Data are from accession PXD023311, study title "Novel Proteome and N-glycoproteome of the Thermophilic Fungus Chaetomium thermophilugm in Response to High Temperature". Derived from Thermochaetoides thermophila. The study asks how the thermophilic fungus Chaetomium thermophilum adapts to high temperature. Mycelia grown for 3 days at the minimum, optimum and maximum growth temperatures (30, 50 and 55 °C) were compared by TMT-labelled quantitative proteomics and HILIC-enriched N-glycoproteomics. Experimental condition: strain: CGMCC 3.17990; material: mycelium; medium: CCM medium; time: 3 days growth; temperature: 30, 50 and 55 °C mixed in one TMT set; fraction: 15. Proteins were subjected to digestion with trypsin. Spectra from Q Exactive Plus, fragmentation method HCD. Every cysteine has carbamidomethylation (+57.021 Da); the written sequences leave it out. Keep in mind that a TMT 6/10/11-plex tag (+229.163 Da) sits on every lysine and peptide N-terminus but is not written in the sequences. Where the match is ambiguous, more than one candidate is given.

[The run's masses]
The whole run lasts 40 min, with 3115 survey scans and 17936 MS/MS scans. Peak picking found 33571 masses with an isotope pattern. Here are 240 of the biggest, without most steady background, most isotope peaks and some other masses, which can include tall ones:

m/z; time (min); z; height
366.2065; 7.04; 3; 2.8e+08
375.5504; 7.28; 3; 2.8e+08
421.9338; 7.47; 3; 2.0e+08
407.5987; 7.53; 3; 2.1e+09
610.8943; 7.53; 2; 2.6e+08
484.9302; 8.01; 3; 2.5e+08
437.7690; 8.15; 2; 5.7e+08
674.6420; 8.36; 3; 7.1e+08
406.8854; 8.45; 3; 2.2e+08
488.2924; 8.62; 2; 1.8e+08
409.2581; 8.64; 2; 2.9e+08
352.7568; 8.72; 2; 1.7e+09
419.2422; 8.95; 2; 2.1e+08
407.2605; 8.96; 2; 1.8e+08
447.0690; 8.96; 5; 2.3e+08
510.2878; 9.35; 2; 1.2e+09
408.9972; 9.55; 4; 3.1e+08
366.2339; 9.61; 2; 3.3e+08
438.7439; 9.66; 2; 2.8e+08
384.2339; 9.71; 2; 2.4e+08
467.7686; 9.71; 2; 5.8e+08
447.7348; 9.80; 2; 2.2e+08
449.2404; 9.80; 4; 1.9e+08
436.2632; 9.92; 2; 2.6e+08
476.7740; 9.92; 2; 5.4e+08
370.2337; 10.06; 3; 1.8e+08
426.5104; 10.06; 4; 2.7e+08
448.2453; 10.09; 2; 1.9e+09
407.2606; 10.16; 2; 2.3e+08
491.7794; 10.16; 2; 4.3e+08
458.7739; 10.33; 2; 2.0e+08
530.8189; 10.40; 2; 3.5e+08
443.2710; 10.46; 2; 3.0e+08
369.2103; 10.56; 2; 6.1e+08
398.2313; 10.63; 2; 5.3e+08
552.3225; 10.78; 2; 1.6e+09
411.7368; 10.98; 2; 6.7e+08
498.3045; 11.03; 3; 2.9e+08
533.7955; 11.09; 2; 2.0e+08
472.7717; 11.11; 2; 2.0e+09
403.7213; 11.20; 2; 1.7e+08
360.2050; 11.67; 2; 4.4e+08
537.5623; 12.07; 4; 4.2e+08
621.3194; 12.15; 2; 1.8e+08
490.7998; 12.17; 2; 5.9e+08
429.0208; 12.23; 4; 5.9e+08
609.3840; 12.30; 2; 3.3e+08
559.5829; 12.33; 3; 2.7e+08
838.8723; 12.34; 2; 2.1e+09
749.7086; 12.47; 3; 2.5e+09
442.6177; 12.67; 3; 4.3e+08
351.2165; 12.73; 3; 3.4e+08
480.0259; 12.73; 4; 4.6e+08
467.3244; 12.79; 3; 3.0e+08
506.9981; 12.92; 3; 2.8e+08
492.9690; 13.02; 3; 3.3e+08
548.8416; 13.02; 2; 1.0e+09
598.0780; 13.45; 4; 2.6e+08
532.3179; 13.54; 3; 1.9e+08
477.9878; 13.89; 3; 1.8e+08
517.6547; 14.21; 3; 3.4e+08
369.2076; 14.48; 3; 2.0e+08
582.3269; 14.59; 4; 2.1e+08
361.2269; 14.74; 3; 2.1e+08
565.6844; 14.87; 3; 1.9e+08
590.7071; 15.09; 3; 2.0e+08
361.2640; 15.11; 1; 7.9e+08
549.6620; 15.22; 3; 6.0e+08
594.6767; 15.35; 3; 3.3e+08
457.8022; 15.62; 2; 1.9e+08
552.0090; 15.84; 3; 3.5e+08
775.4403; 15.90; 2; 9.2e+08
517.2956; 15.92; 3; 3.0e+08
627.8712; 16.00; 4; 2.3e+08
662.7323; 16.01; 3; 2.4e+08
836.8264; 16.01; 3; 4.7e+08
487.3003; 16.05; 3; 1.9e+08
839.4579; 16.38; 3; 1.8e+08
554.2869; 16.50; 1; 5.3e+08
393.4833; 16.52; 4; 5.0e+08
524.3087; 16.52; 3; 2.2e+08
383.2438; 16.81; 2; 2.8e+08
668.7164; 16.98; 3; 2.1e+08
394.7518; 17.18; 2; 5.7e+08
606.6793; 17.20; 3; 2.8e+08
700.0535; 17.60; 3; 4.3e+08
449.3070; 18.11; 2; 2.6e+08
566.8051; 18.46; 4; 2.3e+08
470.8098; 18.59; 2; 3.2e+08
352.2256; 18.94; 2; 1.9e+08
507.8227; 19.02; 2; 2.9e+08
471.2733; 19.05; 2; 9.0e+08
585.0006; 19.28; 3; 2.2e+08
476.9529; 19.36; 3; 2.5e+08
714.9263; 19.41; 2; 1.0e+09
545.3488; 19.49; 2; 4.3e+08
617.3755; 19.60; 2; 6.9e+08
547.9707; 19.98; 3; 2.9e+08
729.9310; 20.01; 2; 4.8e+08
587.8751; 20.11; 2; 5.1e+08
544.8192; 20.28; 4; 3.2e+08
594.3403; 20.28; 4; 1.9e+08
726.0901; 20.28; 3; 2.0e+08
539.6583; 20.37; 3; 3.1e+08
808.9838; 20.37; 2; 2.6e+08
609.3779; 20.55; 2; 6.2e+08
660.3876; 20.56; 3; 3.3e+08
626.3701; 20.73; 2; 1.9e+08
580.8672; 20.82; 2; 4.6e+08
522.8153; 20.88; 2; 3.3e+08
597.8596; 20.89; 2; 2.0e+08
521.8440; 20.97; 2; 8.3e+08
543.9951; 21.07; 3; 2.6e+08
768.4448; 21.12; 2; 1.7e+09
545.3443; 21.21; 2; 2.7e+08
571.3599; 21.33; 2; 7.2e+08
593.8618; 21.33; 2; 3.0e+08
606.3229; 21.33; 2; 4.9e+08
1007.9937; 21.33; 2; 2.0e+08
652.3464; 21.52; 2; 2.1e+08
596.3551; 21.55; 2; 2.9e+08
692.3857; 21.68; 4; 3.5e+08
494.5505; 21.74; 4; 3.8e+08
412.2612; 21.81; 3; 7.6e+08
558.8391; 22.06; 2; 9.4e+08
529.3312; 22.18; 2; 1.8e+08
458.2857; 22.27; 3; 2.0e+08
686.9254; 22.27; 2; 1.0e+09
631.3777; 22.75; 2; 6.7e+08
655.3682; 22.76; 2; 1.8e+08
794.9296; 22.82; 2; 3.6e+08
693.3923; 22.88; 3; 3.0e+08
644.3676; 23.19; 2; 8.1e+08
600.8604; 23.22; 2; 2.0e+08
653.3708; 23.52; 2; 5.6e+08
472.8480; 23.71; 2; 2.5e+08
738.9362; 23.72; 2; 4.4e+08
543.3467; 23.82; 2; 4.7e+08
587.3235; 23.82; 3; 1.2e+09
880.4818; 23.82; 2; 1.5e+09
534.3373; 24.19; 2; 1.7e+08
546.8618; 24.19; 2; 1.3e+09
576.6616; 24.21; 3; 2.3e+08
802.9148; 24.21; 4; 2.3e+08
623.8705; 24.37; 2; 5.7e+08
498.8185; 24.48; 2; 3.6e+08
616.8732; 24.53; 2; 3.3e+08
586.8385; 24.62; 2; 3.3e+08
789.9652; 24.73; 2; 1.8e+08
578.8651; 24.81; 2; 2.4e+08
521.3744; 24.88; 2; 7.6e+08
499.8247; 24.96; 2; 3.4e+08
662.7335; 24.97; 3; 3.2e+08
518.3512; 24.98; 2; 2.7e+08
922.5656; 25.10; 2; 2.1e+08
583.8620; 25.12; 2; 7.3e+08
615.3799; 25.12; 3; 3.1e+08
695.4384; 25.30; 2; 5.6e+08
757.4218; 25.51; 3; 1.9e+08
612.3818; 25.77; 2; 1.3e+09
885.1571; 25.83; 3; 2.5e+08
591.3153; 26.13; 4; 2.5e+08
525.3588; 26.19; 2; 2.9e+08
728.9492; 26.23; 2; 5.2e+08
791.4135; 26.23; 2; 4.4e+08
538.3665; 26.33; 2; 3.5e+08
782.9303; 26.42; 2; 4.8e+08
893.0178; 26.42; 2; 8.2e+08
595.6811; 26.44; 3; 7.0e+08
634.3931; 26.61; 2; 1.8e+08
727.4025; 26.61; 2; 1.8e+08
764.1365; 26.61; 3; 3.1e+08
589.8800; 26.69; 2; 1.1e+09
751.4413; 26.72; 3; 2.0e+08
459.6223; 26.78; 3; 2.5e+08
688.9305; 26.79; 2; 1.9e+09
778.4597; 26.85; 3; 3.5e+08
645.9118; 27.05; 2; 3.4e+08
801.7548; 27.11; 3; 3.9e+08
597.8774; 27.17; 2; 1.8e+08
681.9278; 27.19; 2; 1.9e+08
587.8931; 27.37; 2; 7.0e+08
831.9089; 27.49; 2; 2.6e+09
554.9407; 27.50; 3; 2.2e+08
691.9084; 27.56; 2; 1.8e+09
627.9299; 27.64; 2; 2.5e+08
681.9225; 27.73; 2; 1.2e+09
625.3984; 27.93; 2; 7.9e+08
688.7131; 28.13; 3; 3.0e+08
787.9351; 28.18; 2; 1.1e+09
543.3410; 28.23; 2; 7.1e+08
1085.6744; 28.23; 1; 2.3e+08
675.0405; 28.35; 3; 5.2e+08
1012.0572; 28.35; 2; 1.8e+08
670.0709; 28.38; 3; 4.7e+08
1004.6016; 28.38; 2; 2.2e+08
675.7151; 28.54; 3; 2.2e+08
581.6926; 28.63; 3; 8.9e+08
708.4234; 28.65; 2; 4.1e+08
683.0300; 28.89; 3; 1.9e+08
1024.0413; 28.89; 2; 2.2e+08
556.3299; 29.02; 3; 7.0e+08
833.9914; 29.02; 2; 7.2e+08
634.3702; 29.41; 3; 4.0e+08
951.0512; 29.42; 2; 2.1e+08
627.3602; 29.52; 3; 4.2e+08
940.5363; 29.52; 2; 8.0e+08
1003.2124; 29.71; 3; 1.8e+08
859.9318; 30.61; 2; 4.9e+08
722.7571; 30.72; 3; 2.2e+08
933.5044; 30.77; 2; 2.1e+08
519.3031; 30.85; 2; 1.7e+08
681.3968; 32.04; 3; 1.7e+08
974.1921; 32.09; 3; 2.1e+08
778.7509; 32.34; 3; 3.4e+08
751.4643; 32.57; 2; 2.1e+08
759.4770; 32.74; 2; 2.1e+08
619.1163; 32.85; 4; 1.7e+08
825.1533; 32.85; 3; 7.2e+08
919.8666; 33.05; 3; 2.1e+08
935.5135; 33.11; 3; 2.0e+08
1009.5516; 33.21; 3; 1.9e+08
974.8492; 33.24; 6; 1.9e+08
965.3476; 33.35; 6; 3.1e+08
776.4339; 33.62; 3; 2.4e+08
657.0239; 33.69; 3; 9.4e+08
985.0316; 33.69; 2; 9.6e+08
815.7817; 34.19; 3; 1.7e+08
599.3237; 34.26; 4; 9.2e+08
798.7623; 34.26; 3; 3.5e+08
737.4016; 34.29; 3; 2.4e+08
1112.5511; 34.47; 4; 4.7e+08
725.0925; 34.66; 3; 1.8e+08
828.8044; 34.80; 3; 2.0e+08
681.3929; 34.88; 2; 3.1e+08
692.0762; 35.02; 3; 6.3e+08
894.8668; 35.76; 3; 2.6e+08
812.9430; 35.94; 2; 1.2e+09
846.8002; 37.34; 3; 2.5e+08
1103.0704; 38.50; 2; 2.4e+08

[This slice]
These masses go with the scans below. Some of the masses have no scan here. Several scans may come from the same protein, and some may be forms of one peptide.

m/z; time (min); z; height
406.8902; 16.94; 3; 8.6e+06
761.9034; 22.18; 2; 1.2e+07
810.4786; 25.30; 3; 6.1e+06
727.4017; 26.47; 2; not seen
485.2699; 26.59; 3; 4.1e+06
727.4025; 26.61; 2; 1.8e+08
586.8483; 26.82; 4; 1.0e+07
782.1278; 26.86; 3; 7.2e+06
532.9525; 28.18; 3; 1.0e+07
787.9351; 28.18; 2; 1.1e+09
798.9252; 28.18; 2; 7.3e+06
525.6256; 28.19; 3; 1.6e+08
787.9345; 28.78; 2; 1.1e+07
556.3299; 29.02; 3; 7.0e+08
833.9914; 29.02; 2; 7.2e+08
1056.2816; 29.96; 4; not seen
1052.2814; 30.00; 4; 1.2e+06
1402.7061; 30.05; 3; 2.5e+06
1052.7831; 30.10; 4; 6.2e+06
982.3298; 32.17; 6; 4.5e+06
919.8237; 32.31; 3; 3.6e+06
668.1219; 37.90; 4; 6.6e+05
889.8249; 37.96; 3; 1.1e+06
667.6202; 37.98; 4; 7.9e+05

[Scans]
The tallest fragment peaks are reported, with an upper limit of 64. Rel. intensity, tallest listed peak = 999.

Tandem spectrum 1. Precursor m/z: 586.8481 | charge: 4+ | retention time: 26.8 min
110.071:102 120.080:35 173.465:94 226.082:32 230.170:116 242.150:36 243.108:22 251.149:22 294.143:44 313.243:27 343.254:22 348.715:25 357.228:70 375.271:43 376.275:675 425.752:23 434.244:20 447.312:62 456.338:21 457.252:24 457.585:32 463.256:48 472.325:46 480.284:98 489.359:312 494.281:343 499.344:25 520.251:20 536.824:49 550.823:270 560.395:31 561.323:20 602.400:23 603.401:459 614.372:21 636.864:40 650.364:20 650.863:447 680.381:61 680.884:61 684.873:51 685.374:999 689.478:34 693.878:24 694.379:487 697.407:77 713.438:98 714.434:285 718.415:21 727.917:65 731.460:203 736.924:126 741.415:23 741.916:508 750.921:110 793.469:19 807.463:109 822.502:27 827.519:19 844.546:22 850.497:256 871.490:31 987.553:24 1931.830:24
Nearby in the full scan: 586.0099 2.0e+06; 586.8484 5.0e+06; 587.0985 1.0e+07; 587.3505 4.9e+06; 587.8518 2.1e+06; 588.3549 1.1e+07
Suggested sequence: LIEQHHLAESIIQNLK
Confidence: 0.99
Lower-ranked matches: none close
Source protein: Guanine nucleotide exchange factor synembryn-like protein (CTHT_0058870, G0SCZ0, Chaetomium thermophilum)
Assigned peaks: 685.374 -> b10-H2O 2+ | 376.275 -> y1 | 741.916 -> b11-H2O 2+ | 694.379 -> b10 2+ | 603.401 -> y3 | 650.863 -> b9 2+ | 494.281 -> b6 2+ | 489.359 -> y2 | 714.434 -> y4-NH3 | 550.823 -> b7 2+ | 850.497 -> b5 | 731.460 -> y4 | 230.170 -> whole tag | 750.921 -> b11 2+ | 807.463 -> b12 2+ | 110.071 -> imm. H | 713.438 -> b4 | 463.256 -> b10 3+ | 242.150 -> internal-IQ | 871.490 -> b13 2+ | 822.502 -> a5 | 987.553 -> b6 | 425.752 -> b5 2+ | 251.149 -> internal-HL | 243.108 -> internal-QN | 844.546 -> y5 | 343.254 -> b1 | 456.338 -> b2 | 434.244 -> b9 3+ | 827.519 -> y5-NH3

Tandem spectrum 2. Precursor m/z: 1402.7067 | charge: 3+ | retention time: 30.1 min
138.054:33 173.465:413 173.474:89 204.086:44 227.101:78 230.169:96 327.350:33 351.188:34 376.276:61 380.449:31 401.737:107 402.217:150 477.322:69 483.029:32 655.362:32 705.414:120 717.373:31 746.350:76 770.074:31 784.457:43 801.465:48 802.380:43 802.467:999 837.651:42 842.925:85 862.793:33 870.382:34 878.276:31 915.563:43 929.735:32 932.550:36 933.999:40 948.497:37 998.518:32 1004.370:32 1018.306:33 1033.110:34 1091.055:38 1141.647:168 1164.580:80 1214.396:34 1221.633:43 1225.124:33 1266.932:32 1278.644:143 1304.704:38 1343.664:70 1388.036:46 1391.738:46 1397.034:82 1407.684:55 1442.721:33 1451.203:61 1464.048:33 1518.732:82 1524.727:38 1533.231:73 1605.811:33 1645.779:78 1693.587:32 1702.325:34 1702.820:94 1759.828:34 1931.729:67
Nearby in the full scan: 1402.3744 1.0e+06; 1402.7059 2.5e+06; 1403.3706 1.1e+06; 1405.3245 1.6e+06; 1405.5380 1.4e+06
Suggested sequence: GDGTGEGSSINRPINPITGQFLDEESYPEIPPMTK picked at isotope +1
Confidence: 0.90
Lower-ranked matches: none close
Source protein: Guanine nucleotide exchange factor synembryn-like protein (CTHT_0058870, G0SCZ0, Chaetomium thermophilum)
Assigned peaks: 802.467 -> y5 | 1141.647 -> y8 | 402.217 -> b2 | 1278.644 -> b23 2+ | 705.414 -> y4 | 401.737 -> y5 2+ | 230.169 -> whole tag | 1702.820 -> b30 2+ iso1 | 842.925 -> b15 2+ | 1164.580 -> b21 2+ | 1645.779 -> b29 2+ | 227.101 -> internal-PE | 746.350 -> b6 | 477.322 -> y2 | 376.276 -> y1 | 1451.203 -> b26 2+ | 1407.684 -> b25 2+ | 1391.738 -> y10 | 784.457 -> y5-H2O | 1304.704 -> y9 | 1091.055 -> b20 2+ | 1702.325 -> b30 2+ | 998.518 -> b18 2+

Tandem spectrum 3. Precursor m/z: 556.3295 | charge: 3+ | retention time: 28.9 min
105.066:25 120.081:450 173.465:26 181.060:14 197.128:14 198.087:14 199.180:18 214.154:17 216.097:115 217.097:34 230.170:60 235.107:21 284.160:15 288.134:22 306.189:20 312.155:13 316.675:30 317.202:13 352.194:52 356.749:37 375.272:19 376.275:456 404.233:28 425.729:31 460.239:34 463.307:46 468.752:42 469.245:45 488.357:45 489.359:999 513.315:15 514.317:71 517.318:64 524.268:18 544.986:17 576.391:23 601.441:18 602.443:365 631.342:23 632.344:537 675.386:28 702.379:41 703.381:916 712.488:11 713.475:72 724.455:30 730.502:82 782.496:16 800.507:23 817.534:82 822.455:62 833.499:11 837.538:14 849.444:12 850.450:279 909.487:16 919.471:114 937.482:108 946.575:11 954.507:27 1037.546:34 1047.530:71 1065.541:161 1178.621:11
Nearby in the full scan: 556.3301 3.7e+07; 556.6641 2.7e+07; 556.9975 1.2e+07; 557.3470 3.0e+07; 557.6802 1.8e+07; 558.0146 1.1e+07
Suggested sequence: SSIDAFSQIIK
Confidence: 0.99
Lower-ranked matches: none close
Source protein: ADP/ATP translocase (CTHT_0015330, G0S1Y8, Chaetomium thermophilum)
Assigned peaks: 489.359 -> y2 | 703.381 -> b5 | 632.344 -> b4 | 376.275 -> y1 | 120.081 -> imm. F | 602.443 -> y3 | 850.450 -> b6 | 1065.541 -> b8 | 216.097 -> internal-SQ | 919.471 -> b7-H2O | 937.482 -> b7 | 817.534 -> y5 | 730.502 -> y4 | 713.475 -> y4-NH3 | 1047.530 -> b8-H2O | 517.318 -> b3 | 822.455 -> a6 | 230.170 -> whole tag | 217.097 -> internal-FS-H2O | 1037.546 -> a8 | 404.233 -> b2 | 675.386 -> a5 | 800.507 -> y5-NH3 | 235.107 -> internal-FS | 909.487 -> a7 | 198.087 -> internal-SQ-H2O | 317.202 -> b1 | 712.488 -> y4-H2O | 1178.621 -> b9

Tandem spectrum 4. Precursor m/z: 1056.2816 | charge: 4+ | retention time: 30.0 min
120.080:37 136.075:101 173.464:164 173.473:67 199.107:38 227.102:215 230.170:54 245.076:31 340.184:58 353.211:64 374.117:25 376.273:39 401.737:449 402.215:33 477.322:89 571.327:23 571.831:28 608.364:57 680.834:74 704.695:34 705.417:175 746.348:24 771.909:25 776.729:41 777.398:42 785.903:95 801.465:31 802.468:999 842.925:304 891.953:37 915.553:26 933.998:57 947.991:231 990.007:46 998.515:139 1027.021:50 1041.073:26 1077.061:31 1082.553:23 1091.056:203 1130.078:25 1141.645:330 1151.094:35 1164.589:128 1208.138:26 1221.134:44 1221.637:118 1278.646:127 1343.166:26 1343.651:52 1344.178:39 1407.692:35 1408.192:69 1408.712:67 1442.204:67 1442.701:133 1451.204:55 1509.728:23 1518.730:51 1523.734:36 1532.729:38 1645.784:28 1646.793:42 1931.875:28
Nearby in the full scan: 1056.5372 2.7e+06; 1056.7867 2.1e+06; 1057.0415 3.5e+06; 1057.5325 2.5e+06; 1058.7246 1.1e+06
Suggested sequence: GDGTGEGSSINRPINPITGQFLDEESYP(ox)EIPPMTK picked at isotope +1
Confidence: 0.99
Lower-ranked matches: none close
Source protein: Guanine nucleotide exchange factor synembryn-like protein (CTHT_0058870, G0SCZ0, Chaetomium thermophilum)
Assigned peaks: 802.468 -> y5 | 401.737 -> y5 2+ | 842.925 -> b15 2+ | 947.991 -> b17 2+ | 1091.056 -> b20 2+ | 705.417 -> y4 | 998.515 -> b18 2+ | 1442.701 -> b26-NH3 2+ | 1164.589 -> b21 2+ | 1278.646 -> b23 2+ | 1221.637 -> b22 2+ iso1 | 136.075 -> imm. Y | 785.903 -> b14 2+ | 477.322 -> y2 | 680.834 -> b12 2+ | 1408.192 -> b25 2+ iso1 | 1442.204 -> b26-H2O 2+ | 353.211 -> y4 2+ | 340.184 -> internal-EIP | 608.364 -> y3 | 1451.204 -> b26 2+ | 230.170 -> whole tag | 1027.021 -> b19 2+ | 990.007 -> b18-NH3 2+ | 1221.134 -> b22 2+ | 376.273 -> y1 | 1532.729 -> b27 2+ | 120.080 -> imm. F | 1523.734 -> b27-H2O 2+ | 1407.692 -> b25 2+ | 402.215 -> b2 | 245.076 -> internal-DE | 915.553 -> y6 | 1343.166 -> b24 2+ | 374.117 -> internal-DEE | 746.348 -> b6

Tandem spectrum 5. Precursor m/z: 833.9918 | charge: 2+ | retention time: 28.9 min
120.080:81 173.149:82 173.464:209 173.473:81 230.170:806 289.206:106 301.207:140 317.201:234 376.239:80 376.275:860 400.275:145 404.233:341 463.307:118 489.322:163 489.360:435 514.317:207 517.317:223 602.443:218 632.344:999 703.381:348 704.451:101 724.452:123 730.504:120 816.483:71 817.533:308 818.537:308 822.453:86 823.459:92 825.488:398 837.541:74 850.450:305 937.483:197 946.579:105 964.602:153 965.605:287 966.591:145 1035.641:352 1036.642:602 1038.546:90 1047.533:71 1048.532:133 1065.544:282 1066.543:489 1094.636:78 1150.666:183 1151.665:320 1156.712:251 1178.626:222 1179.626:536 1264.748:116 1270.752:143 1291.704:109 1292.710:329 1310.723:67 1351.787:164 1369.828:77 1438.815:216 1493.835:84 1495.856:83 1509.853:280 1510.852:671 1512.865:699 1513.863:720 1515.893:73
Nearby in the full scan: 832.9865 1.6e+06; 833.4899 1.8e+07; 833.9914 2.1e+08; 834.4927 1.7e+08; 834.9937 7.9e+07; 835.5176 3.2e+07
The same neutral mass as scan 3, at another charge and at about the same time. Shared peaks include scan 3's b7, b8, b9, y1, y2, y3, y4 and y5.
Suggested sequence: SSIDAFSQIIK
Confidence: 0.99
Lower-ranked matches: none close
Source protein: ADP/ATP translocase (CTHT_0015330, G0S1Y8, Chaetomium thermophilum)
Assigned peaks: 632.344 -> b4 | 376.275 -> y1 | 230.170 -> whole tag | 489.360 -> y2 | 1035.641 -> y7 | 703.381 -> b5 | 404.233 -> b2 | 818.537 -> y5 iso1 | 817.533 -> y5 | 850.450 -> b6 | 1065.544 -> b8 | 317.201 -> b1 | 517.317 -> b3 | 1178.626 -> b9 | 602.443 -> y3 | 937.483 -> b7 | 1150.666 -> y8 | 489.322 -> a3 | 964.602 -> y6 | 730.504 -> y4 | 1291.704 -> b10 | 289.206 -> a1 | 822.453 -> a6 | 120.080 -> imm. F | 376.239 -> a2 | 1047.533 -> b8-H2O

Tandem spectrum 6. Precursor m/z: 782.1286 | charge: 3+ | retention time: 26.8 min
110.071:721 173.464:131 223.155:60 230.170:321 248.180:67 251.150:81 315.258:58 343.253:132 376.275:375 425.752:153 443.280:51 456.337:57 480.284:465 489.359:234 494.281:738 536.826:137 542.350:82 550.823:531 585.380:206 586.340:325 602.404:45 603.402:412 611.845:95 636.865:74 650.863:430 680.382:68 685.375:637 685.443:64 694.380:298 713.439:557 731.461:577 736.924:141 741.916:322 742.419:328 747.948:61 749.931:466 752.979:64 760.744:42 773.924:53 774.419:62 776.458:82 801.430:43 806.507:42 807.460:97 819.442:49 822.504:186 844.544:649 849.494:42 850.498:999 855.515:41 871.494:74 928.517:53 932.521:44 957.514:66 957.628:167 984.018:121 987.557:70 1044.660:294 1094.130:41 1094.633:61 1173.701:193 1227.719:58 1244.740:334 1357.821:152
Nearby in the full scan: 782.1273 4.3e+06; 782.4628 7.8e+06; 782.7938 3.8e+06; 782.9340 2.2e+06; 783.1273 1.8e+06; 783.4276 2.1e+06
Same neutral mass as scan 1, in a different charge state and at about the same time. The peaks in common include that scan's b10 2+, b12 2+, b13 2+, y1, y2, y3, y4 and y5.
Suggested sequence: LIEQHHLAESIIQNLK
Confidence: 0.99
Lower-ranked matches: none close
Source protein: Guanine nucleotide exchange factor synembryn-like protein (CTHT_0058870, G0SCZ0, Chaetomium thermophilum)
Assigned peaks: 850.498 -> b5 | 494.281 -> b6 2+ | 110.071 -> imm. H | 844.544 -> y5 | 685.375 -> b10-H2O 2+ | 731.461 -> y4 | 713.439 -> b4 | 550.823 -> b7 2+ | 650.863 -> b9 2+ | 603.402 -> y3 | 376.275 -> y1 | 1244.740 -> y9 | 742.419 -> b11-H2O 2+ iso1 | 586.340 -> b8 2+ | 741.916 -> b11-H2O 2+ | 230.170 -> whole tag | 694.380 -> b10 2+ | 1044.660 -> y7 | 489.359 -> y2 | 585.380 -> b3 | 1173.701 -> y8 | 822.504 -> a5 | 957.628 -> y6 | 425.752 -> b5 2+ | 1357.821 -> y10 | 343.253 -> b1 | 807.460 -> b12 2+ | 776.458 -> precursor-NH3 3+ | 251.150 -> internal-HL | 871.494 -> b13 2+ | 987.557 -> b6 | 685.443 -> a4 | 747.948 -> y11 2+ | 223.155 -> internal-HL-CO | 1227.719 -> y9-NH3 | 315.258 -> a1 | 456.337 -> b2 | 928.517 -> b14 2+

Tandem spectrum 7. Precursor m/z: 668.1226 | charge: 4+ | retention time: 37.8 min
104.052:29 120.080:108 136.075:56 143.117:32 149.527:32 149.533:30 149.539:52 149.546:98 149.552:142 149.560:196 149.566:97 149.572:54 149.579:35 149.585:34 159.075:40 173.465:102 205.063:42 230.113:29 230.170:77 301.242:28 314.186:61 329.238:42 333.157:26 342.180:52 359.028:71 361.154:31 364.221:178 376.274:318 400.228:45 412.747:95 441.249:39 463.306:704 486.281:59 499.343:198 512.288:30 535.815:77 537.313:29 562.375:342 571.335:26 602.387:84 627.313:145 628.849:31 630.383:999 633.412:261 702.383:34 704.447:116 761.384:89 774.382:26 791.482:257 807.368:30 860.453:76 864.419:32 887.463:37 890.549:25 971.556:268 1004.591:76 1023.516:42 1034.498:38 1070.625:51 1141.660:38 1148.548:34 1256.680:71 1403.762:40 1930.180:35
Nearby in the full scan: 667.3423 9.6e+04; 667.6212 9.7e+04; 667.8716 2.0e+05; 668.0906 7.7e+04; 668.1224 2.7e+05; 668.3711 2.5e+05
Suggested sequence: VLGMPPFVADFLM(ox)GGVSAAVSK picked at isotope +2
Confidence: 0.99
Lower-ranked matches: none close
Source protein: ADP/ATP translocase (CTHT_0015330, G0S1Y8, Chaetomium thermophilum)
Assigned peaks: 630.383 -> b4 | 463.306 -> y2 | 562.375 -> y3 | 376.274 -> y1 | 971.556 -> b7 | 633.412 -> y4 | 791.482 -> y6 | 499.343 -> b3 | 627.313 -> internal-PPFVAD | 704.447 -> y5 | 120.080 -> imm. F | 602.387 -> a4 | 230.170 -> whole tag | 1004.591 -> y9 | 1256.680 -> b10 | 342.180 -> internal-PPF | 1070.625 -> b8 | 205.063 -> internal-M(ox)G | 329.238 -> b1 | 1403.762 -> b11 | 159.075 -> internal-SA | 441.249 -> internal-PPFV | 1141.660 -> b9 | 361.154 -> internal-M(ox)GGV | 512.288 -> internal-PPFVA | 230.113 -> internal-SAA | 104.052 -> imm. M | 301.242 -> a1 | 890.549 -> y7

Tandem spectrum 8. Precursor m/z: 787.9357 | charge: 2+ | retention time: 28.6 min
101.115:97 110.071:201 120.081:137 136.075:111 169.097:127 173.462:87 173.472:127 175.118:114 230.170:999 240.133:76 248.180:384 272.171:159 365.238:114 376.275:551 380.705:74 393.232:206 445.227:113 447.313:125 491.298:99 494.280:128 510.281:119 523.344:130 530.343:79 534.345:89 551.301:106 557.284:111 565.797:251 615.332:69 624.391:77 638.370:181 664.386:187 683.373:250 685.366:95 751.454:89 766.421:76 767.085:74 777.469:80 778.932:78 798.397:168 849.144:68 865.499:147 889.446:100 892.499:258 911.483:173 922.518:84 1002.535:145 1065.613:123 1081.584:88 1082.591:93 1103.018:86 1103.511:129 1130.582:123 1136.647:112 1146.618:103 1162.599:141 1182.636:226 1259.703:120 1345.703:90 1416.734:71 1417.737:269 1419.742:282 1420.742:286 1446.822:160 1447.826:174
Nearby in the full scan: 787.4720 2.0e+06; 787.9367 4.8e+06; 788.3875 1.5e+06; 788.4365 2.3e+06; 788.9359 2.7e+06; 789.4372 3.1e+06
Suggested sequence: YTGIIDCFK
Confidence: 0.99
Lower-ranked matches: none close
Source protein: ADP/ATP translocase (CTHT_0015330, G0S1Y8, Chaetomium thermophilum)
Assigned peaks: 230.170 -> whole tag | 376.275 -> y1 | 892.499 -> b6 | 683.373 -> y3 | 1182.636 -> y8 | 393.232 -> b1 | 664.386 -> b4 | 911.483 -> y5 | 798.397 -> y4 | 120.081 -> imm. F | 523.344 -> y2 | 494.280 -> b2 | 365.238 -> a1 | 136.075 -> imm. Y | 551.301 -> b3 | 1082.591 -> y7 iso1 | 1081.584 -> y7 | 777.469 -> b5 | 778.932 -> precursor-H2O 2+

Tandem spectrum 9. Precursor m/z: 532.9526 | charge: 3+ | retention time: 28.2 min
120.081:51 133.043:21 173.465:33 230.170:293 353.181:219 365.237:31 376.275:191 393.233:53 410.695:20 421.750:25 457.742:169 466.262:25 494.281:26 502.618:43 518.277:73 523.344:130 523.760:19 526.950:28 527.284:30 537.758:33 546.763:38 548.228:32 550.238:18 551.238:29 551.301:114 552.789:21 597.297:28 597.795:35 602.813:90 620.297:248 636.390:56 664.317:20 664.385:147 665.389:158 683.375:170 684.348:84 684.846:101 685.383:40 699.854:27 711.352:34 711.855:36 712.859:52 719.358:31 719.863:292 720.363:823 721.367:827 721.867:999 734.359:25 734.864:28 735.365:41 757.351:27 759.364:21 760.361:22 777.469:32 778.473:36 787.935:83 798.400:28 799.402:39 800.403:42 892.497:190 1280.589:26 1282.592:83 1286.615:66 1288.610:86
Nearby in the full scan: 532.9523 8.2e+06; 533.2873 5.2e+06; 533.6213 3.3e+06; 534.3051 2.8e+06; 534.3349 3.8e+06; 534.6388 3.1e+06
Relative to scan 8, this peptide measures about 21.98 Da heavier. Shared peaks include that scan's b1, b2, b3, b4, b5, y1, y2 and y3.
Suggested sequence: YTGIIDCFK with a sodium ion in place of a proton (+21.982 Da) (unlocalised)
Confidence: 0.90
Lower-ranked matches: none close
Source protein: ADP/ATP translocase (CTHT_0015330, G0S1Y8, Chaetomium thermophilum)
Assigned peaks: 230.170 -> whole tag | 376.275 -> y1 | 683.375 -> y3 | 664.385 -> b4 | 523.344 -> y2 | 551.301 -> b3 | 602.813 -> y8 2+ | 636.390 -> a4 | 393.233 -> b1 | 120.081 -> imm. F | 777.469 -> b5 | 365.237 -> a1 | 527.284 -> precursor-H2O 3+ iso1 | 526.950 -> precursor-H2O 3+ | 494.281 -> b2 | 133.043 -> imm. C(cam) | 410.695 -> y4 2+

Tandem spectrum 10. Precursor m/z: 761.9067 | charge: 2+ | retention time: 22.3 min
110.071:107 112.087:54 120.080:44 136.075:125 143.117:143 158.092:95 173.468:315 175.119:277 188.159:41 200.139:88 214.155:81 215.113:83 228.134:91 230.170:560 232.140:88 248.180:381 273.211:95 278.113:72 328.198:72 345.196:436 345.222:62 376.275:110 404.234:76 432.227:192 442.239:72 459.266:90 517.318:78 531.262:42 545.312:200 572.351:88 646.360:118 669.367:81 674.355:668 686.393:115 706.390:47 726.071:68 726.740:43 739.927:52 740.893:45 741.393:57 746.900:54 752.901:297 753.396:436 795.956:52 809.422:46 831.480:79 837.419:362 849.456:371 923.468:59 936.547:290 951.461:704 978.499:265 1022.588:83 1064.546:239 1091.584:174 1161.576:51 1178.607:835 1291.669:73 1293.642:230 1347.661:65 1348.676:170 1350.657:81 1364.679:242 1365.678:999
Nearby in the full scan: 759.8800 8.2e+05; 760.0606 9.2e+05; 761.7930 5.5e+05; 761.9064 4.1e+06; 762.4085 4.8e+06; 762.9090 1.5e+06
Suggested sequence: DSLEYNINLGR
Confidence: 0.99
Lower-ranked matches: none close
Source protein: JmjC domain-containing protein (CTHT_0044410, G0S937, Chaetomium thermophilum)
Assigned peaks: 951.461 -> b6 | 674.355 -> b4 | 230.170 -> whole tag | 345.196 -> b1 | 753.396 -> precursor-NH3 2+ | 849.456 -> y7 | 837.419 -> b5 | 752.901 -> precursor-H2O 2+ | 175.119 -> y1 | 978.499 -> y8 | 1064.546 -> b7 | 545.312 -> b3 | 432.227 -> b2 | 1091.584 -> y9 | 136.075 -> imm. Y | 646.360 -> a4 | 686.393 -> y6 | 158.092 -> y1-NH3 | 228.134 -> internal-NI | 459.266 -> y4 | 200.139 -> internal-NI-CO | 572.351 -> y5 | 232.140 -> y2 | 215.113 -> y2-NH3 | 669.367 -> y6-NH3 | 517.318 -> a3 | 404.234 -> a2 | 1291.669 -> b9 | 442.239 -> y4-NH3 | 278.113 -> internal-YN | 328.198 -> y3-NH3 | 345.222 -> y3 | 923.468 -> a6 | 112.087 -> imm. R-NH3 | 809.422 -> a5

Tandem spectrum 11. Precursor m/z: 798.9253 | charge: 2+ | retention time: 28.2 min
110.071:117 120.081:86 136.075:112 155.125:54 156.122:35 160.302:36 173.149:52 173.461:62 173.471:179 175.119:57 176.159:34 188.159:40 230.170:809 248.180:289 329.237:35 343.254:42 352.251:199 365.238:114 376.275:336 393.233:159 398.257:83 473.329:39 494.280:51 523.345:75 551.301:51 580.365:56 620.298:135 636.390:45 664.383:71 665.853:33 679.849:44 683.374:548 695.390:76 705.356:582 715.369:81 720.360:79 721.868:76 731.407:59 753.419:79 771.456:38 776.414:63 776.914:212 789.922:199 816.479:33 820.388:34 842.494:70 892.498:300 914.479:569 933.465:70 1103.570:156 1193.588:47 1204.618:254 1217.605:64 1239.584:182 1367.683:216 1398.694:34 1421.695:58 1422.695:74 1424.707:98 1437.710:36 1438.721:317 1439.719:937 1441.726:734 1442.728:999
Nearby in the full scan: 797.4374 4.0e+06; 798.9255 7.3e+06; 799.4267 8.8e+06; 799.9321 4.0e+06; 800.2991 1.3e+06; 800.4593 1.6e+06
The same neutral mass as scan 9, in a different charge state and at about the same time. The peaks in common include that scan's b1, b2, b3, b4, y1, y2 and y3.
Suggested sequence: YTGIIDCFK with a sodium ion in place of a proton (+21.982 Da) (unlocalised)
Confidence: 0.90
Lower-ranked matches: none close
Source protein: ADP/ATP translocase (CTHT_0015330, G0S1Y8, Chaetomium thermophilum)
Assigned peaks: 230.170 -> whole tag | 914.479 -> b6 | 683.374 -> y3 | 376.275 -> y1 | 1204.618 -> y8 | 789.922 -> precursor-H2O 2+ | 393.233 -> b1 | 1103.570 -> y7 | 365.238 -> a1 | 136.075 -> imm. Y | 120.081 -> imm. F | 523.345 -> y2 | 664.383 -> b4 | 933.465 -> y5 | 494.280 -> b2 | 551.301 -> b3 | 636.390 -> a4 | 820.388 -> y4

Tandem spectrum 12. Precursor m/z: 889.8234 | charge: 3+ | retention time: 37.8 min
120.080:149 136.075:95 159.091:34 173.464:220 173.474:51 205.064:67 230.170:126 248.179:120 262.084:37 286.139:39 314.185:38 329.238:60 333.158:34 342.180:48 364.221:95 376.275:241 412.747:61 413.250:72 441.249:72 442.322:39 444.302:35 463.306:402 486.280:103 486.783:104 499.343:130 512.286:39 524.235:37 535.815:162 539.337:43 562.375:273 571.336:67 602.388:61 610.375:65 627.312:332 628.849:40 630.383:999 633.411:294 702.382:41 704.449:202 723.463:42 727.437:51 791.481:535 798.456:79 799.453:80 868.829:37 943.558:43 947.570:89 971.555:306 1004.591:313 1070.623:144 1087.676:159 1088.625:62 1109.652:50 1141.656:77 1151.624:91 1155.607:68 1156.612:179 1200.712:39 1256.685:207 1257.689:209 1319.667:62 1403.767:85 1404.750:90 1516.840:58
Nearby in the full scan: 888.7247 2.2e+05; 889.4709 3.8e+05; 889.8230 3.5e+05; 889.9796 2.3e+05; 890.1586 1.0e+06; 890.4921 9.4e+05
Suggested sequence: VLGMPPFVADFLM(ox)GGVSAAVSK
Confidence: 0.99
Lower-ranked matches: none close
Source protein: ADP/ATP translocase (CTHT_0015330, G0S1Y8, Chaetomium thermophilum)
Assigned peaks: 630.383 -> b4 | 791.481 -> y6 | 463.306 -> y2 | 627.312 -> internal-PPFVAD | 1004.591 -> y9 | 971.555 -> b7 | 633.411 -> y4 | 562.375 -> y3 | 376.275 -> y1 | 1257.689 -> b10 iso1 | 1256.685 -> b10 | 704.449 -> y5 | 120.080 -> imm. F | 1070.623 -> b8 | 499.343 -> b3 | 230.170 -> whole tag | 1151.624 -> y10 | 947.570 -> y8 | 1403.767 -> b11 | 1141.656 -> b9 | 441.249 -> internal-PPFV | 205.064 -> internal-M(ox)G | 602.388 -> a4 | 329.238 -> b1 | 1516.840 -> b12 | 727.437 -> b5 | 342.180 -> internal-PPF | 943.558 -> a7 | 512.286 -> internal-PPFVA | 442.322 -> b2 | 286.139 -> internal-VAD | 1200.712 -> y11-CH4SO | 262.084 -> internal-M(ox)GG

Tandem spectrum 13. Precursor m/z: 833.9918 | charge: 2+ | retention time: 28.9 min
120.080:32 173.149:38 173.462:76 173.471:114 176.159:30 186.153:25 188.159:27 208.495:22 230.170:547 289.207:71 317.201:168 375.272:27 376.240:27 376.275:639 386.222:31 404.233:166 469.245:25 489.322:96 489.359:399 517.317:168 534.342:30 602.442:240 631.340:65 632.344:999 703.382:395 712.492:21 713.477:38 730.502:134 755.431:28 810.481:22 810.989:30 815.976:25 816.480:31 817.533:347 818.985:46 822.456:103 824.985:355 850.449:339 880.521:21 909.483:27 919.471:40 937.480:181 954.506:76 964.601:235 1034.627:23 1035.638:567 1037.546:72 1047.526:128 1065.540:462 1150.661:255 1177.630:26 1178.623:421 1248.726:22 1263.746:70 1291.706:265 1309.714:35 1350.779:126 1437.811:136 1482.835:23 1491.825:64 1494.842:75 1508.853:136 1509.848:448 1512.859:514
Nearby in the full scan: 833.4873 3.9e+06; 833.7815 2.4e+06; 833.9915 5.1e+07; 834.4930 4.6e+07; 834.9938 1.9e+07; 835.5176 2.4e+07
Same precursor as scan 5 and at about the same time. The peaks in common include scan 5's y1, y2, y3, y4, y5, y6, y7 and y8.
Suggested sequence: SSIDAFSQIIK
Confidence: 0.99
Lower-ranked matches: none close
Source protein: ADP/ATP translocase (CTHT_0015330, G0S1Y8, Chaetomium thermophilum)
Assigned peaks: 632.344 -> b4 | 376.275 -> y1 | 1035.638 -> y7 | 230.170 -> whole tag | 1065.540 -> b8 | 1178.623 -> b9 | 489.359 -> y2 | 703.382 -> b5 | 824.985 -> precursor-H2O 2+ | 817.533 -> y5 | 850.449 -> b6 | 1291.706 -> b10 | 1150.661 -> y8 | 602.442 -> y3 | 964.601 -> y6 | 937.480 -> b7 | 317.201 -> b1 | 517.317 -> b3 | 404.233 -> b2 | 730.502 -> y4 | 1047.526 -> b8-H2O | 1350.779 -> y10 | 822.456 -> a6 | 489.322 -> a3 | 1037.546 -> a8 | 289.207 -> a1 | 1263.746 -> y9 | 919.471 -> b7-H2O | 713.477 -> y4-NH3 | 120.080 -> imm. F | 386.222 -> b2-H2O | 909.483 -> a7 | 376.240 -> a2 | 712.492 -> y4-H2O

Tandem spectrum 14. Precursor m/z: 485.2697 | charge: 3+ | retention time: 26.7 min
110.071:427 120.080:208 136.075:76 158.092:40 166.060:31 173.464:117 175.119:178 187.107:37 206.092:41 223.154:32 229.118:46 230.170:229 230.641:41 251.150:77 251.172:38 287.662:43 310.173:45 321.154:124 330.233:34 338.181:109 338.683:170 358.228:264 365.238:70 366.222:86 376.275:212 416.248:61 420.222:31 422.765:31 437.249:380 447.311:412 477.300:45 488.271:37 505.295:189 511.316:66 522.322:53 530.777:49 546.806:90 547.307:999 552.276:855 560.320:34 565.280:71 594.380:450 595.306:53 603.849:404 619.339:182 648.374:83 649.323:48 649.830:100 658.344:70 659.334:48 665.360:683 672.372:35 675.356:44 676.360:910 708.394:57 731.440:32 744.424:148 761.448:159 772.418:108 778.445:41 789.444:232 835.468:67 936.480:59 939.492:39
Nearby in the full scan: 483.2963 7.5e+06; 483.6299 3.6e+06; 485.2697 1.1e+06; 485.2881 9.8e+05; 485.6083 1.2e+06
Suggested sequence: QFNGLIDVYR
Confidence: 0.99
Lower-ranked matches: none close
Source protein: ADP/ATP translocase (CTHT_0015330, G0S1Y8, Chaetomium thermophilum)
Assigned peaks: 676.360 -> b4 | 552.276 -> y4 | 665.360 -> y5 | 437.249 -> y3 | 358.228 -> b1 | 789.444 -> b5 | 230.170 -> whole tag | 120.080 -> imm. F | 505.295 -> b2 | 619.339 -> b3 | 175.119 -> y1 | 761.448 -> a5 | 321.154 -> y2-NH3 | 338.181 -> y2 | 772.418 -> b5-NH3 | 136.075 -> imm. Y | 658.344 -> b4-H2O | 835.468 -> y7 | 659.334 -> b4-NH3 | 229.118 -> internal-ID | 477.300 -> a2 | 778.445 -> y6 | 158.092 -> y1-NH3 | 488.271 -> b2-NH3 | 330.233 -> a1 | 420.222 -> y3-NH3

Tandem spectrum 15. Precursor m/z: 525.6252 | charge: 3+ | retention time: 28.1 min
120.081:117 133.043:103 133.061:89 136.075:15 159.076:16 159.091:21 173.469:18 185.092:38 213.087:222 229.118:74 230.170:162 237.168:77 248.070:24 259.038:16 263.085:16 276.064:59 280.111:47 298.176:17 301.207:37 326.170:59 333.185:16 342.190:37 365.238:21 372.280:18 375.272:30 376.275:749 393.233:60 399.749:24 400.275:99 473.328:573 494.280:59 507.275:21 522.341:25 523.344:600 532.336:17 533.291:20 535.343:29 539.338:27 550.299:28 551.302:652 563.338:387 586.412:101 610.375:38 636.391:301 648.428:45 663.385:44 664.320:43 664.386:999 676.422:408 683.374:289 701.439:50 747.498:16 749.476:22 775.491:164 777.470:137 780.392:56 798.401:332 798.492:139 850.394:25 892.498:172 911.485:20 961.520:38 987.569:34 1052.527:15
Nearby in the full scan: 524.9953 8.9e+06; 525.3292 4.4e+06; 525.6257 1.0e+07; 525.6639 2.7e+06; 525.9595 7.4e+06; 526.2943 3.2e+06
The same neutral mass as scan 8, in a different charge state. Shared peaks include scan 8's b4, b5, b6, y1, y2, y3, y4 and y5.
Suggested sequence: YTGIIDCFK
Confidence: 0.99
Lower-ranked matches: none close
Source protein: ADP/ATP translocase (CTHT_0015330, G0S1Y8, Chaetomium thermophilum)
Assigned peaks: 664.386 -> b4 | 376.275 -> y1 | 551.302 -> b3 | 523.344 -> y2 | 798.401 -> y4 | 636.391 -> a4 | 683.374 -> y3 | 892.498 -> b6 | 230.170 -> whole tag | 777.470 -> b5 | 120.081 -> imm. F | 133.043 -> imm. C(cam) | 229.118 -> internal-ID | 393.233 -> b1 | 494.280 -> b2 | 276.064 -> internal-DC | 780.392 -> y4-H2O | 342.190 -> y3 2+ | 248.070 -> internal-DC-CO | 749.476 -> a5 | 365.238 -> a1 | 533.291 -> b3-H2O | 911.485 -> y5 | 159.076 -> internal-TG | 136.075 -> imm. Y | 1052.527 -> b7
Likely interfering peptide: AVYIVPDLPK (3+, m/z 525.00): 400.275 -> b2 | 473.328 -> y2 | 563.338 -> b3 | 586.412 -> y3 | 676.422 -> b4 | 701.439 -> y4 | 775.491 -> b5 | 798.492 -> y5 | 987.569 -> b7

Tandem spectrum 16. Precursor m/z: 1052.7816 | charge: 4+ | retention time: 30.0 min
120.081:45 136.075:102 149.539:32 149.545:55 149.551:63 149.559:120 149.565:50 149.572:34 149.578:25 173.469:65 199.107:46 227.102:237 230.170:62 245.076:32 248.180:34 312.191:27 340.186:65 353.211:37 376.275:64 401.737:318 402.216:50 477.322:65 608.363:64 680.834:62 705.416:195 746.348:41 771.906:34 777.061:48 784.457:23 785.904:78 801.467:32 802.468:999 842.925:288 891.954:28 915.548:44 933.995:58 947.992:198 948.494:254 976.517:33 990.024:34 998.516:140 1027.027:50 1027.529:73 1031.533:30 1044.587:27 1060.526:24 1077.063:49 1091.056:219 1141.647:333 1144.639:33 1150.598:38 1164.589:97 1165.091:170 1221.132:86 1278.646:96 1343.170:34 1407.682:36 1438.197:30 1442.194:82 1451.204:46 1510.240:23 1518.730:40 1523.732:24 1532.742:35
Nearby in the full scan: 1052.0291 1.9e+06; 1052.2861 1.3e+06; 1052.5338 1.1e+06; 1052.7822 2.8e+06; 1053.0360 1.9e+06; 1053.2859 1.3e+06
Suggested sequence: GDGTGEGSSINRPINPITGQFLDEESYPEIPPMTK picked at isotope +3
Confidence: 0.99
Lower-ranked matches: none close
Source protein: Guanine nucleotide exchange factor synembryn-like protein (CTHT_0058870, G0SCZ0, Chaetomium thermophilum)
Assigned peaks: 802.468 -> y5 | 1141.647 -> y8 | 401.737 -> y5 2+ | 842.925 -> b15 2+ | 948.494 -> b17 2+ iso1 | 227.102 -> internal-PE | 1091.056 -> b20 2+ | 947.992 -> b17 2+ | 705.416 -> y4 | 1165.091 -> b21 2+ iso1 | 998.516 -> b18 2+ | 136.075 -> imm. Y | 1164.589 -> b21 2+ | 1278.646 -> b23 2+ | 1221.132 -> b22 2+ | 1442.194 -> b26-H2O 2+ | 785.904 -> b14 2+ | 1027.529 -> b19 2+ iso1 | 340.186 -> internal-PEI | 477.322 -> y2 | 608.363 -> y3 | 376.275 -> y1 | 680.834 -> b12 2+ | 230.170 -> whole tag | 1027.027 -> b19 2+ | 402.216 -> b2 | 1451.204 -> b26 2+ | 199.107 -> internal-PE-CO | 120.081 -> imm. F | 915.548 -> y6 | 746.348 -> b6 | 353.211 -> y4 2+ | 1407.682 -> b25 2+ | 1532.742 -> b27 2+ | 1343.170 -> b24 2+ | 245.076 -> internal-DE | 312.191 -> internal-PIT | 1044.587 -> y7 | 1523.732 -> b27-H2O 2+ | 784.457 -> y5-H2O

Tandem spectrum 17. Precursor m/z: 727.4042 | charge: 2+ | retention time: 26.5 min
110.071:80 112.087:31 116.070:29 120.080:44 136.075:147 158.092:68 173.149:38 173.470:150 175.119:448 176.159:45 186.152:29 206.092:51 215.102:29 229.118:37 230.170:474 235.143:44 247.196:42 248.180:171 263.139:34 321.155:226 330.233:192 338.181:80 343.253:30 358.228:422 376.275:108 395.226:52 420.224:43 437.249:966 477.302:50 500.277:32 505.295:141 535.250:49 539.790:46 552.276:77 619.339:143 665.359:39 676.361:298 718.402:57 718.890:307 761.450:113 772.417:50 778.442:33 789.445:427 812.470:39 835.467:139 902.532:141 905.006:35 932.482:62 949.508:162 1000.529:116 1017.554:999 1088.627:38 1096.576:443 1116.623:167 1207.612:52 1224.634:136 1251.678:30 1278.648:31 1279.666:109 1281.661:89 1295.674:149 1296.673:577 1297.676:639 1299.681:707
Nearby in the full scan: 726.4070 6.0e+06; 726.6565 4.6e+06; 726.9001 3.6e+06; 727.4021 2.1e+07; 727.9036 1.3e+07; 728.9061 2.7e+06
Same neutral mass as scan 14, at another charge and at about the same time. The peaks in common include scan 14's b5, y1, y2, y3, y4, y5, y6 and y7.
Suggested sequence: QFNGLIDVYR
Confidence: 0.99
Lower-ranked matches: none close
Source protein: ADP/ATP translocase (CTHT_0015330, G0S1Y8, Chaetomium thermophilum)
Assigned peaks: 1017.554 -> b7 | 437.249 -> y3 | 230.170 -> whole tag | 175.119 -> y1 | 1096.576 -> y9 | 789.445 -> b5 | 358.228 -> b1 | 718.890 -> precursor-NH3 2+ | 676.361 -> b4 | 321.155 -> y2-NH3 | 330.233 -> a1 | 1116.623 -> b8 | 949.508 -> y8 | 136.075 -> imm. Y | 619.339 -> b3 | 505.295 -> b2 | 902.532 -> b6 | 835.467 -> y7 | 1000.529 -> b7-NH3 | 761.450 -> a5 | 338.181 -> y2 | 552.276 -> y4 | 158.092 -> y1-NH3 | 932.482 -> y8-NH3 | 718.402 -> precursor-H2O 2+ | 477.302 -> a2 | 772.417 -> b5-NH3 | 535.250 -> y4-NH3 | 539.790 -> y9-H2O 2+ | 235.143 -> internal-VY-CO | 120.080 -> imm. F | 420.224 -> y3-NH3 | 665.359 -> y5 | 1088.627 -> a8 | 229.118 -> internal-ID | 263.139 -> internal-VY | 778.442 -> y6 | 112.087 -> imm. R-NH3 | 215.102 -> internal-DV

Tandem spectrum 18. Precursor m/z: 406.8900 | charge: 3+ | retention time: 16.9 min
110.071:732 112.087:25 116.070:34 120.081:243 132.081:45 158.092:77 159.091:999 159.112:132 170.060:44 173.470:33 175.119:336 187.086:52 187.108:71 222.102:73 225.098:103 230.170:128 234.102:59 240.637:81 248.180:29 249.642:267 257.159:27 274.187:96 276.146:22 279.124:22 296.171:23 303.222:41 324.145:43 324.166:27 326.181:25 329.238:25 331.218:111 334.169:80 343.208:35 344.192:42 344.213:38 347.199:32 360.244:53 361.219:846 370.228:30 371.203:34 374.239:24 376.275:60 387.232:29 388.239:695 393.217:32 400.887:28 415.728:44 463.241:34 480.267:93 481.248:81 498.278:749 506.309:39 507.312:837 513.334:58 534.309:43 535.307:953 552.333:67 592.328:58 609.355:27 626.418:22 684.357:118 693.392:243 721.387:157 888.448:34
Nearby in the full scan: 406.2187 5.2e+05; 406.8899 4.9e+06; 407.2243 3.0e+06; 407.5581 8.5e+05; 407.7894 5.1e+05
Suggested sequence: TGFWHSVR
Confidence: 0.99
Lower-ranked matches: none close
Source protein: JmjC domain-containing protein (CTHT_0044410, G0S937, Chaetomium thermophilum)
Assigned peaks: 159.091 -> imm. W | 535.307 -> b3 | 361.219 -> y3 | 507.312 -> a3 | 498.278 -> y4 | 110.071 -> imm. H | 388.239 -> b2 | 175.119 -> y1 | 249.642 -> y4 2+ | 693.392 -> a4 | 120.081 -> imm. F | 721.387 -> b4 | 159.112 -> internal-SV-CO | 230.170 -> whole tag | 684.357 -> y5 | 331.218 -> b1 | 225.098 -> internal-HS | 274.187 -> y2 | 480.267 -> y4-H2O | 481.248 -> y4-NH3 | 240.637 -> y4-H2O 2+ | 334.169 -> y5-NH3 2+ | 158.092 -> y1-NH3 | 187.108 -> internal-SV | 360.244 -> a2 | 324.145 -> internal-WH | 344.192 -> y3-NH3 | 303.222 -> a1 | 343.208 -> y3-H2O | 888.448 -> y7 | 370.228 -> b2-H2O | 400.887 -> precursor-H2O 3+ | 324.166 -> internal-HSV | 257.159 -> y2-NH3 | 112.087 -> imm. R-NH3

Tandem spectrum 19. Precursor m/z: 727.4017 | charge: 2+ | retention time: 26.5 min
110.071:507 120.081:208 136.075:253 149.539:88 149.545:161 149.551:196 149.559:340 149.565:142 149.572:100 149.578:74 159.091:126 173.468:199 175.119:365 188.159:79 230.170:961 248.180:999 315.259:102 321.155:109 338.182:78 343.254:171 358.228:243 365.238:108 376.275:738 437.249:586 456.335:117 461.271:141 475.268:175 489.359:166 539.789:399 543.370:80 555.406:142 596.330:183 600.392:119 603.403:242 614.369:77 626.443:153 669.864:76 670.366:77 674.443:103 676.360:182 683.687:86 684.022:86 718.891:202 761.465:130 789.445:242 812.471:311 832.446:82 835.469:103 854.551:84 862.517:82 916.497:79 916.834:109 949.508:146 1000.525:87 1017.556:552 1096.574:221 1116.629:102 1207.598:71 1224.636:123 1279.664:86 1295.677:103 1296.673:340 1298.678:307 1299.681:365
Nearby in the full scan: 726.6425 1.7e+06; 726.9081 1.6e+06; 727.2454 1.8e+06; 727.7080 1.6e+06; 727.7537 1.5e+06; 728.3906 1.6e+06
The same neutral mass as scan 14, at another charge and at about the same time. Recurring here: that scan's b1, b4, b5, y1, y2, y3 and y7.
Suggested sequence: QFNGLIDVYR
Confidence: 0.99
Lower-ranked matches: none close
Source protein: ADP/ATP translocase (CTHT_0015330, G0S1Y8, Chaetomium thermophilum)
Assigned peaks: 230.170 -> whole tag | 437.249 -> y3 | 1017.556 -> b7 | 539.789 -> y9-H2O 2+ | 175.119 -> y1 | 136.075 -> imm. Y | 358.228 -> b1 | 789.445 -> b5 | 1096.574 -> y9 | 120.081 -> imm. F | 718.891 -> precursor-NH3 2+ | 676.360 -> b4 | 949.508 -> y8 | 321.155 -> y2-NH3 | 835.469 -> y7 | 1116.629 -> b8 | 1000.525 -> b7-NH3 | 338.182 -> y2

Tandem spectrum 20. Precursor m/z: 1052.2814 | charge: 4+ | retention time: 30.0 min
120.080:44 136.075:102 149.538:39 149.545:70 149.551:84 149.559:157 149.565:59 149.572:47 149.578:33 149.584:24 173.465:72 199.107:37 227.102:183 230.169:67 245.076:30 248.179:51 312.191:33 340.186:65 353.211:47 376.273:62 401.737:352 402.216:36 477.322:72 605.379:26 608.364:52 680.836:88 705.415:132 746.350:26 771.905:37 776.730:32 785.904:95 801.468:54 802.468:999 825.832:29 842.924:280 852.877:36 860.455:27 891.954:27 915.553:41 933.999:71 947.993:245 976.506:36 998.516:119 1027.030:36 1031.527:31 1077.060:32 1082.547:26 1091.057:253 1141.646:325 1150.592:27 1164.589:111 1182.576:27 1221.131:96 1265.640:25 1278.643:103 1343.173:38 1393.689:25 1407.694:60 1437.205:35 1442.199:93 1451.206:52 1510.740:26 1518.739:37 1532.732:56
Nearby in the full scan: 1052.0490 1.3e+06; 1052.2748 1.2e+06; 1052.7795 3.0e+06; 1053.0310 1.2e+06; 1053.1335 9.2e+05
Suggested sequence: GDGTGEGSSINRPINPITGQFLDEESYPEIPPMTK picked at isotope +1
Confidence: 0.99
Lower-ranked matches: none close
Source protein: Guanine nucleotide exchange factor synembryn-like protein (CTHT_0058870, G0SCZ0, Chaetomium thermophilum)
Assigned peaks: 802.468 -> y5 | 401.737 -> y5 2+ | 1141.646 -> y8 | 842.924 -> b15 2+ | 1091.057 -> b20 2+ | 947.993 -> b17 2+ | 227.102 -> internal-PE | 705.415 -> y4 | 998.516 -> b18 2+ | 1164.589 -> b21 2+ | 1278.643 -> b23 2+ | 136.075 -> imm. Y | 1221.131 -> b22 2+ | 785.904 -> b14 2+ | 1442.199 -> b26-H2O 2+ | 680.836 -> b12 2+ | 477.322 -> y2 | 230.169 -> whole tag | 340.186 -> internal-PEI | 376.273 -> y1 | 1407.694 -> b25 2+ | 1532.732 -> b27 2+ | 1451.206 -> b26 2+ | 608.364 -> y3 | 353.211 -> y4 2+ | 120.080 -> imm. F | 915.553 -> y6 | 1343.173 -> b24 2+ | 199.107 -> internal-PE-CO | 402.216 -> b2 | 1027.030 -> b19 2+ | 312.191 -> internal-PIT | 245.076 -> internal-DE | 1082.547 -> b20-NH3 2+ | 746.350 -> b6

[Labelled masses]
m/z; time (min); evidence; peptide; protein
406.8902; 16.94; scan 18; TGFWHSVR; JmjC domain-containing protein (G0S937)
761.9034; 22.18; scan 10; DSLEYNINLGR; JmjC domain-containing protein (G0S937)
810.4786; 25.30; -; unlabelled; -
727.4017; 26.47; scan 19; QFNGLIDVYR; ADP/ATP translocase (G0S1Y8)
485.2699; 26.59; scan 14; QFNGLIDVYR; ADP/ATP translocase (G0S1Y8)
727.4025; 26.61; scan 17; QFNGLIDVYR; ADP/ATP translocase (G0S1Y8)
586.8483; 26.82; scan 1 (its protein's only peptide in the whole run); LIEQHHLAESIIQNLK; Guanine nucleotide exchange factor synembryn-like protein (G0SCZ0) (rests on one peptide)
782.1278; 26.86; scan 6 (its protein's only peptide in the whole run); LIEQHHLAESIIQNLK; Guanine nucleotide exchange factor synembryn-like protein (G0SCZ0) (rests on one peptide)
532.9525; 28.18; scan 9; YTGIIDCFK plus a sodium ion in place of a proton (+21.982 Da), site not determined; ADP/ATP translocase (G0S1Y8)
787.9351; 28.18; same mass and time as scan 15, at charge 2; YTGIIDCFK; ADP/ATP translocase (G0S1Y8)
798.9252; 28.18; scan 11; YTGIIDCFK + a sodium ion in place of a proton (+21.982 Da) (site open); ADP/ATP translocase (G0S1Y8)
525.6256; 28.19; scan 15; YTGIIDCFK; ADP/ATP translocase (G0S1Y8)
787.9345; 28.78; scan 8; YTGIIDCFK; ADP/ATP translocase (G0S1Y8)
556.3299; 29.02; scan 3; SSIDAFSQIIK; ADP/ATP translocase (G0S1Y8)
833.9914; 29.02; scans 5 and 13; SSIDAFSQIIK; ADP/ATP translocase (G0S1Y8)
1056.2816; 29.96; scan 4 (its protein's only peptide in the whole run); GDGTGEGSSINRPINPITGQFLDEESYP(ox)EIPPMTK picked at isotope +1; Guanine nucleotide exchange factor synembryn-like protein (G0SCZ0) (rests on one peptide)
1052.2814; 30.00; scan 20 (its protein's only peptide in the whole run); GDGTGEGSSINRPINPITGQFLDEESYPEIPPMTK picked at isotope +1; Guanine nucleotide exchange factor synembryn-like protein (G0SCZ0) (rests on one peptide)
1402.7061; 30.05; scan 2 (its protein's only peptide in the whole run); GDGTGEGSSINRPINPITGQFLDEESYPEIPPMTK picked at isotope +1; Guanine nucleotide exchange factor synembryn-like protein (G0SCZ0) (rests on one peptide)
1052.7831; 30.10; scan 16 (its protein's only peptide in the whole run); GDGTGEGSSINRPINPITGQFLDEESYPEIPPMTK picked at isotope +3; Guanine nucleotide exchange factor synembryn-like protein (G0SCZ0) (rests on one peptide)
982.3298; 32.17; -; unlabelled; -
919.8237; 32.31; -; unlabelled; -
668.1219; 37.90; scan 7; VLGMPPFVADFLM(ox)GGVSAAVSK picked at isotope +2; ADP/ATP translocase (G0S1Y8)
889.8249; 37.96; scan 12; VLGMPPFVADFLM(ox)GGVSAAVSK; ADP/ATP translocase (G0S1Y8)
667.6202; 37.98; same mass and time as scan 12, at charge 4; VLGMPPFVADFLM(ox)GGVSAAVSK; ADP/ATP translocase (G0S1Y8)

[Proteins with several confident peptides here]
- Scans 1, 2, 4, 6, 16 and 20: 2 peptides of Guanine nucleotide exchange factor synembryn-like protein (CTHT_0058870, G0SCZ0, Chaetomium thermophilum). These scans cover residues 113-128 and 380-414 of its 463 residues.
- Scans 3, 5, 7, 8, 9, 11, 12, 13, 14, 15, 17 and 19: 4 peptides of ADP/ATP translocase (CTHT_0015330, G0S1Y8, Chaetomium thermophilum). These scans cover residues 9-30, 59-67, 162-171 and 260-270 of its 315 residues.
- Scans 10 and 18: 2 peptides of JmjC domain-containing protein (CTHT_0044410, G0S937, Chaetomium thermophilum). These scans cover residues 169-179 and 360-367 of its 406 residues.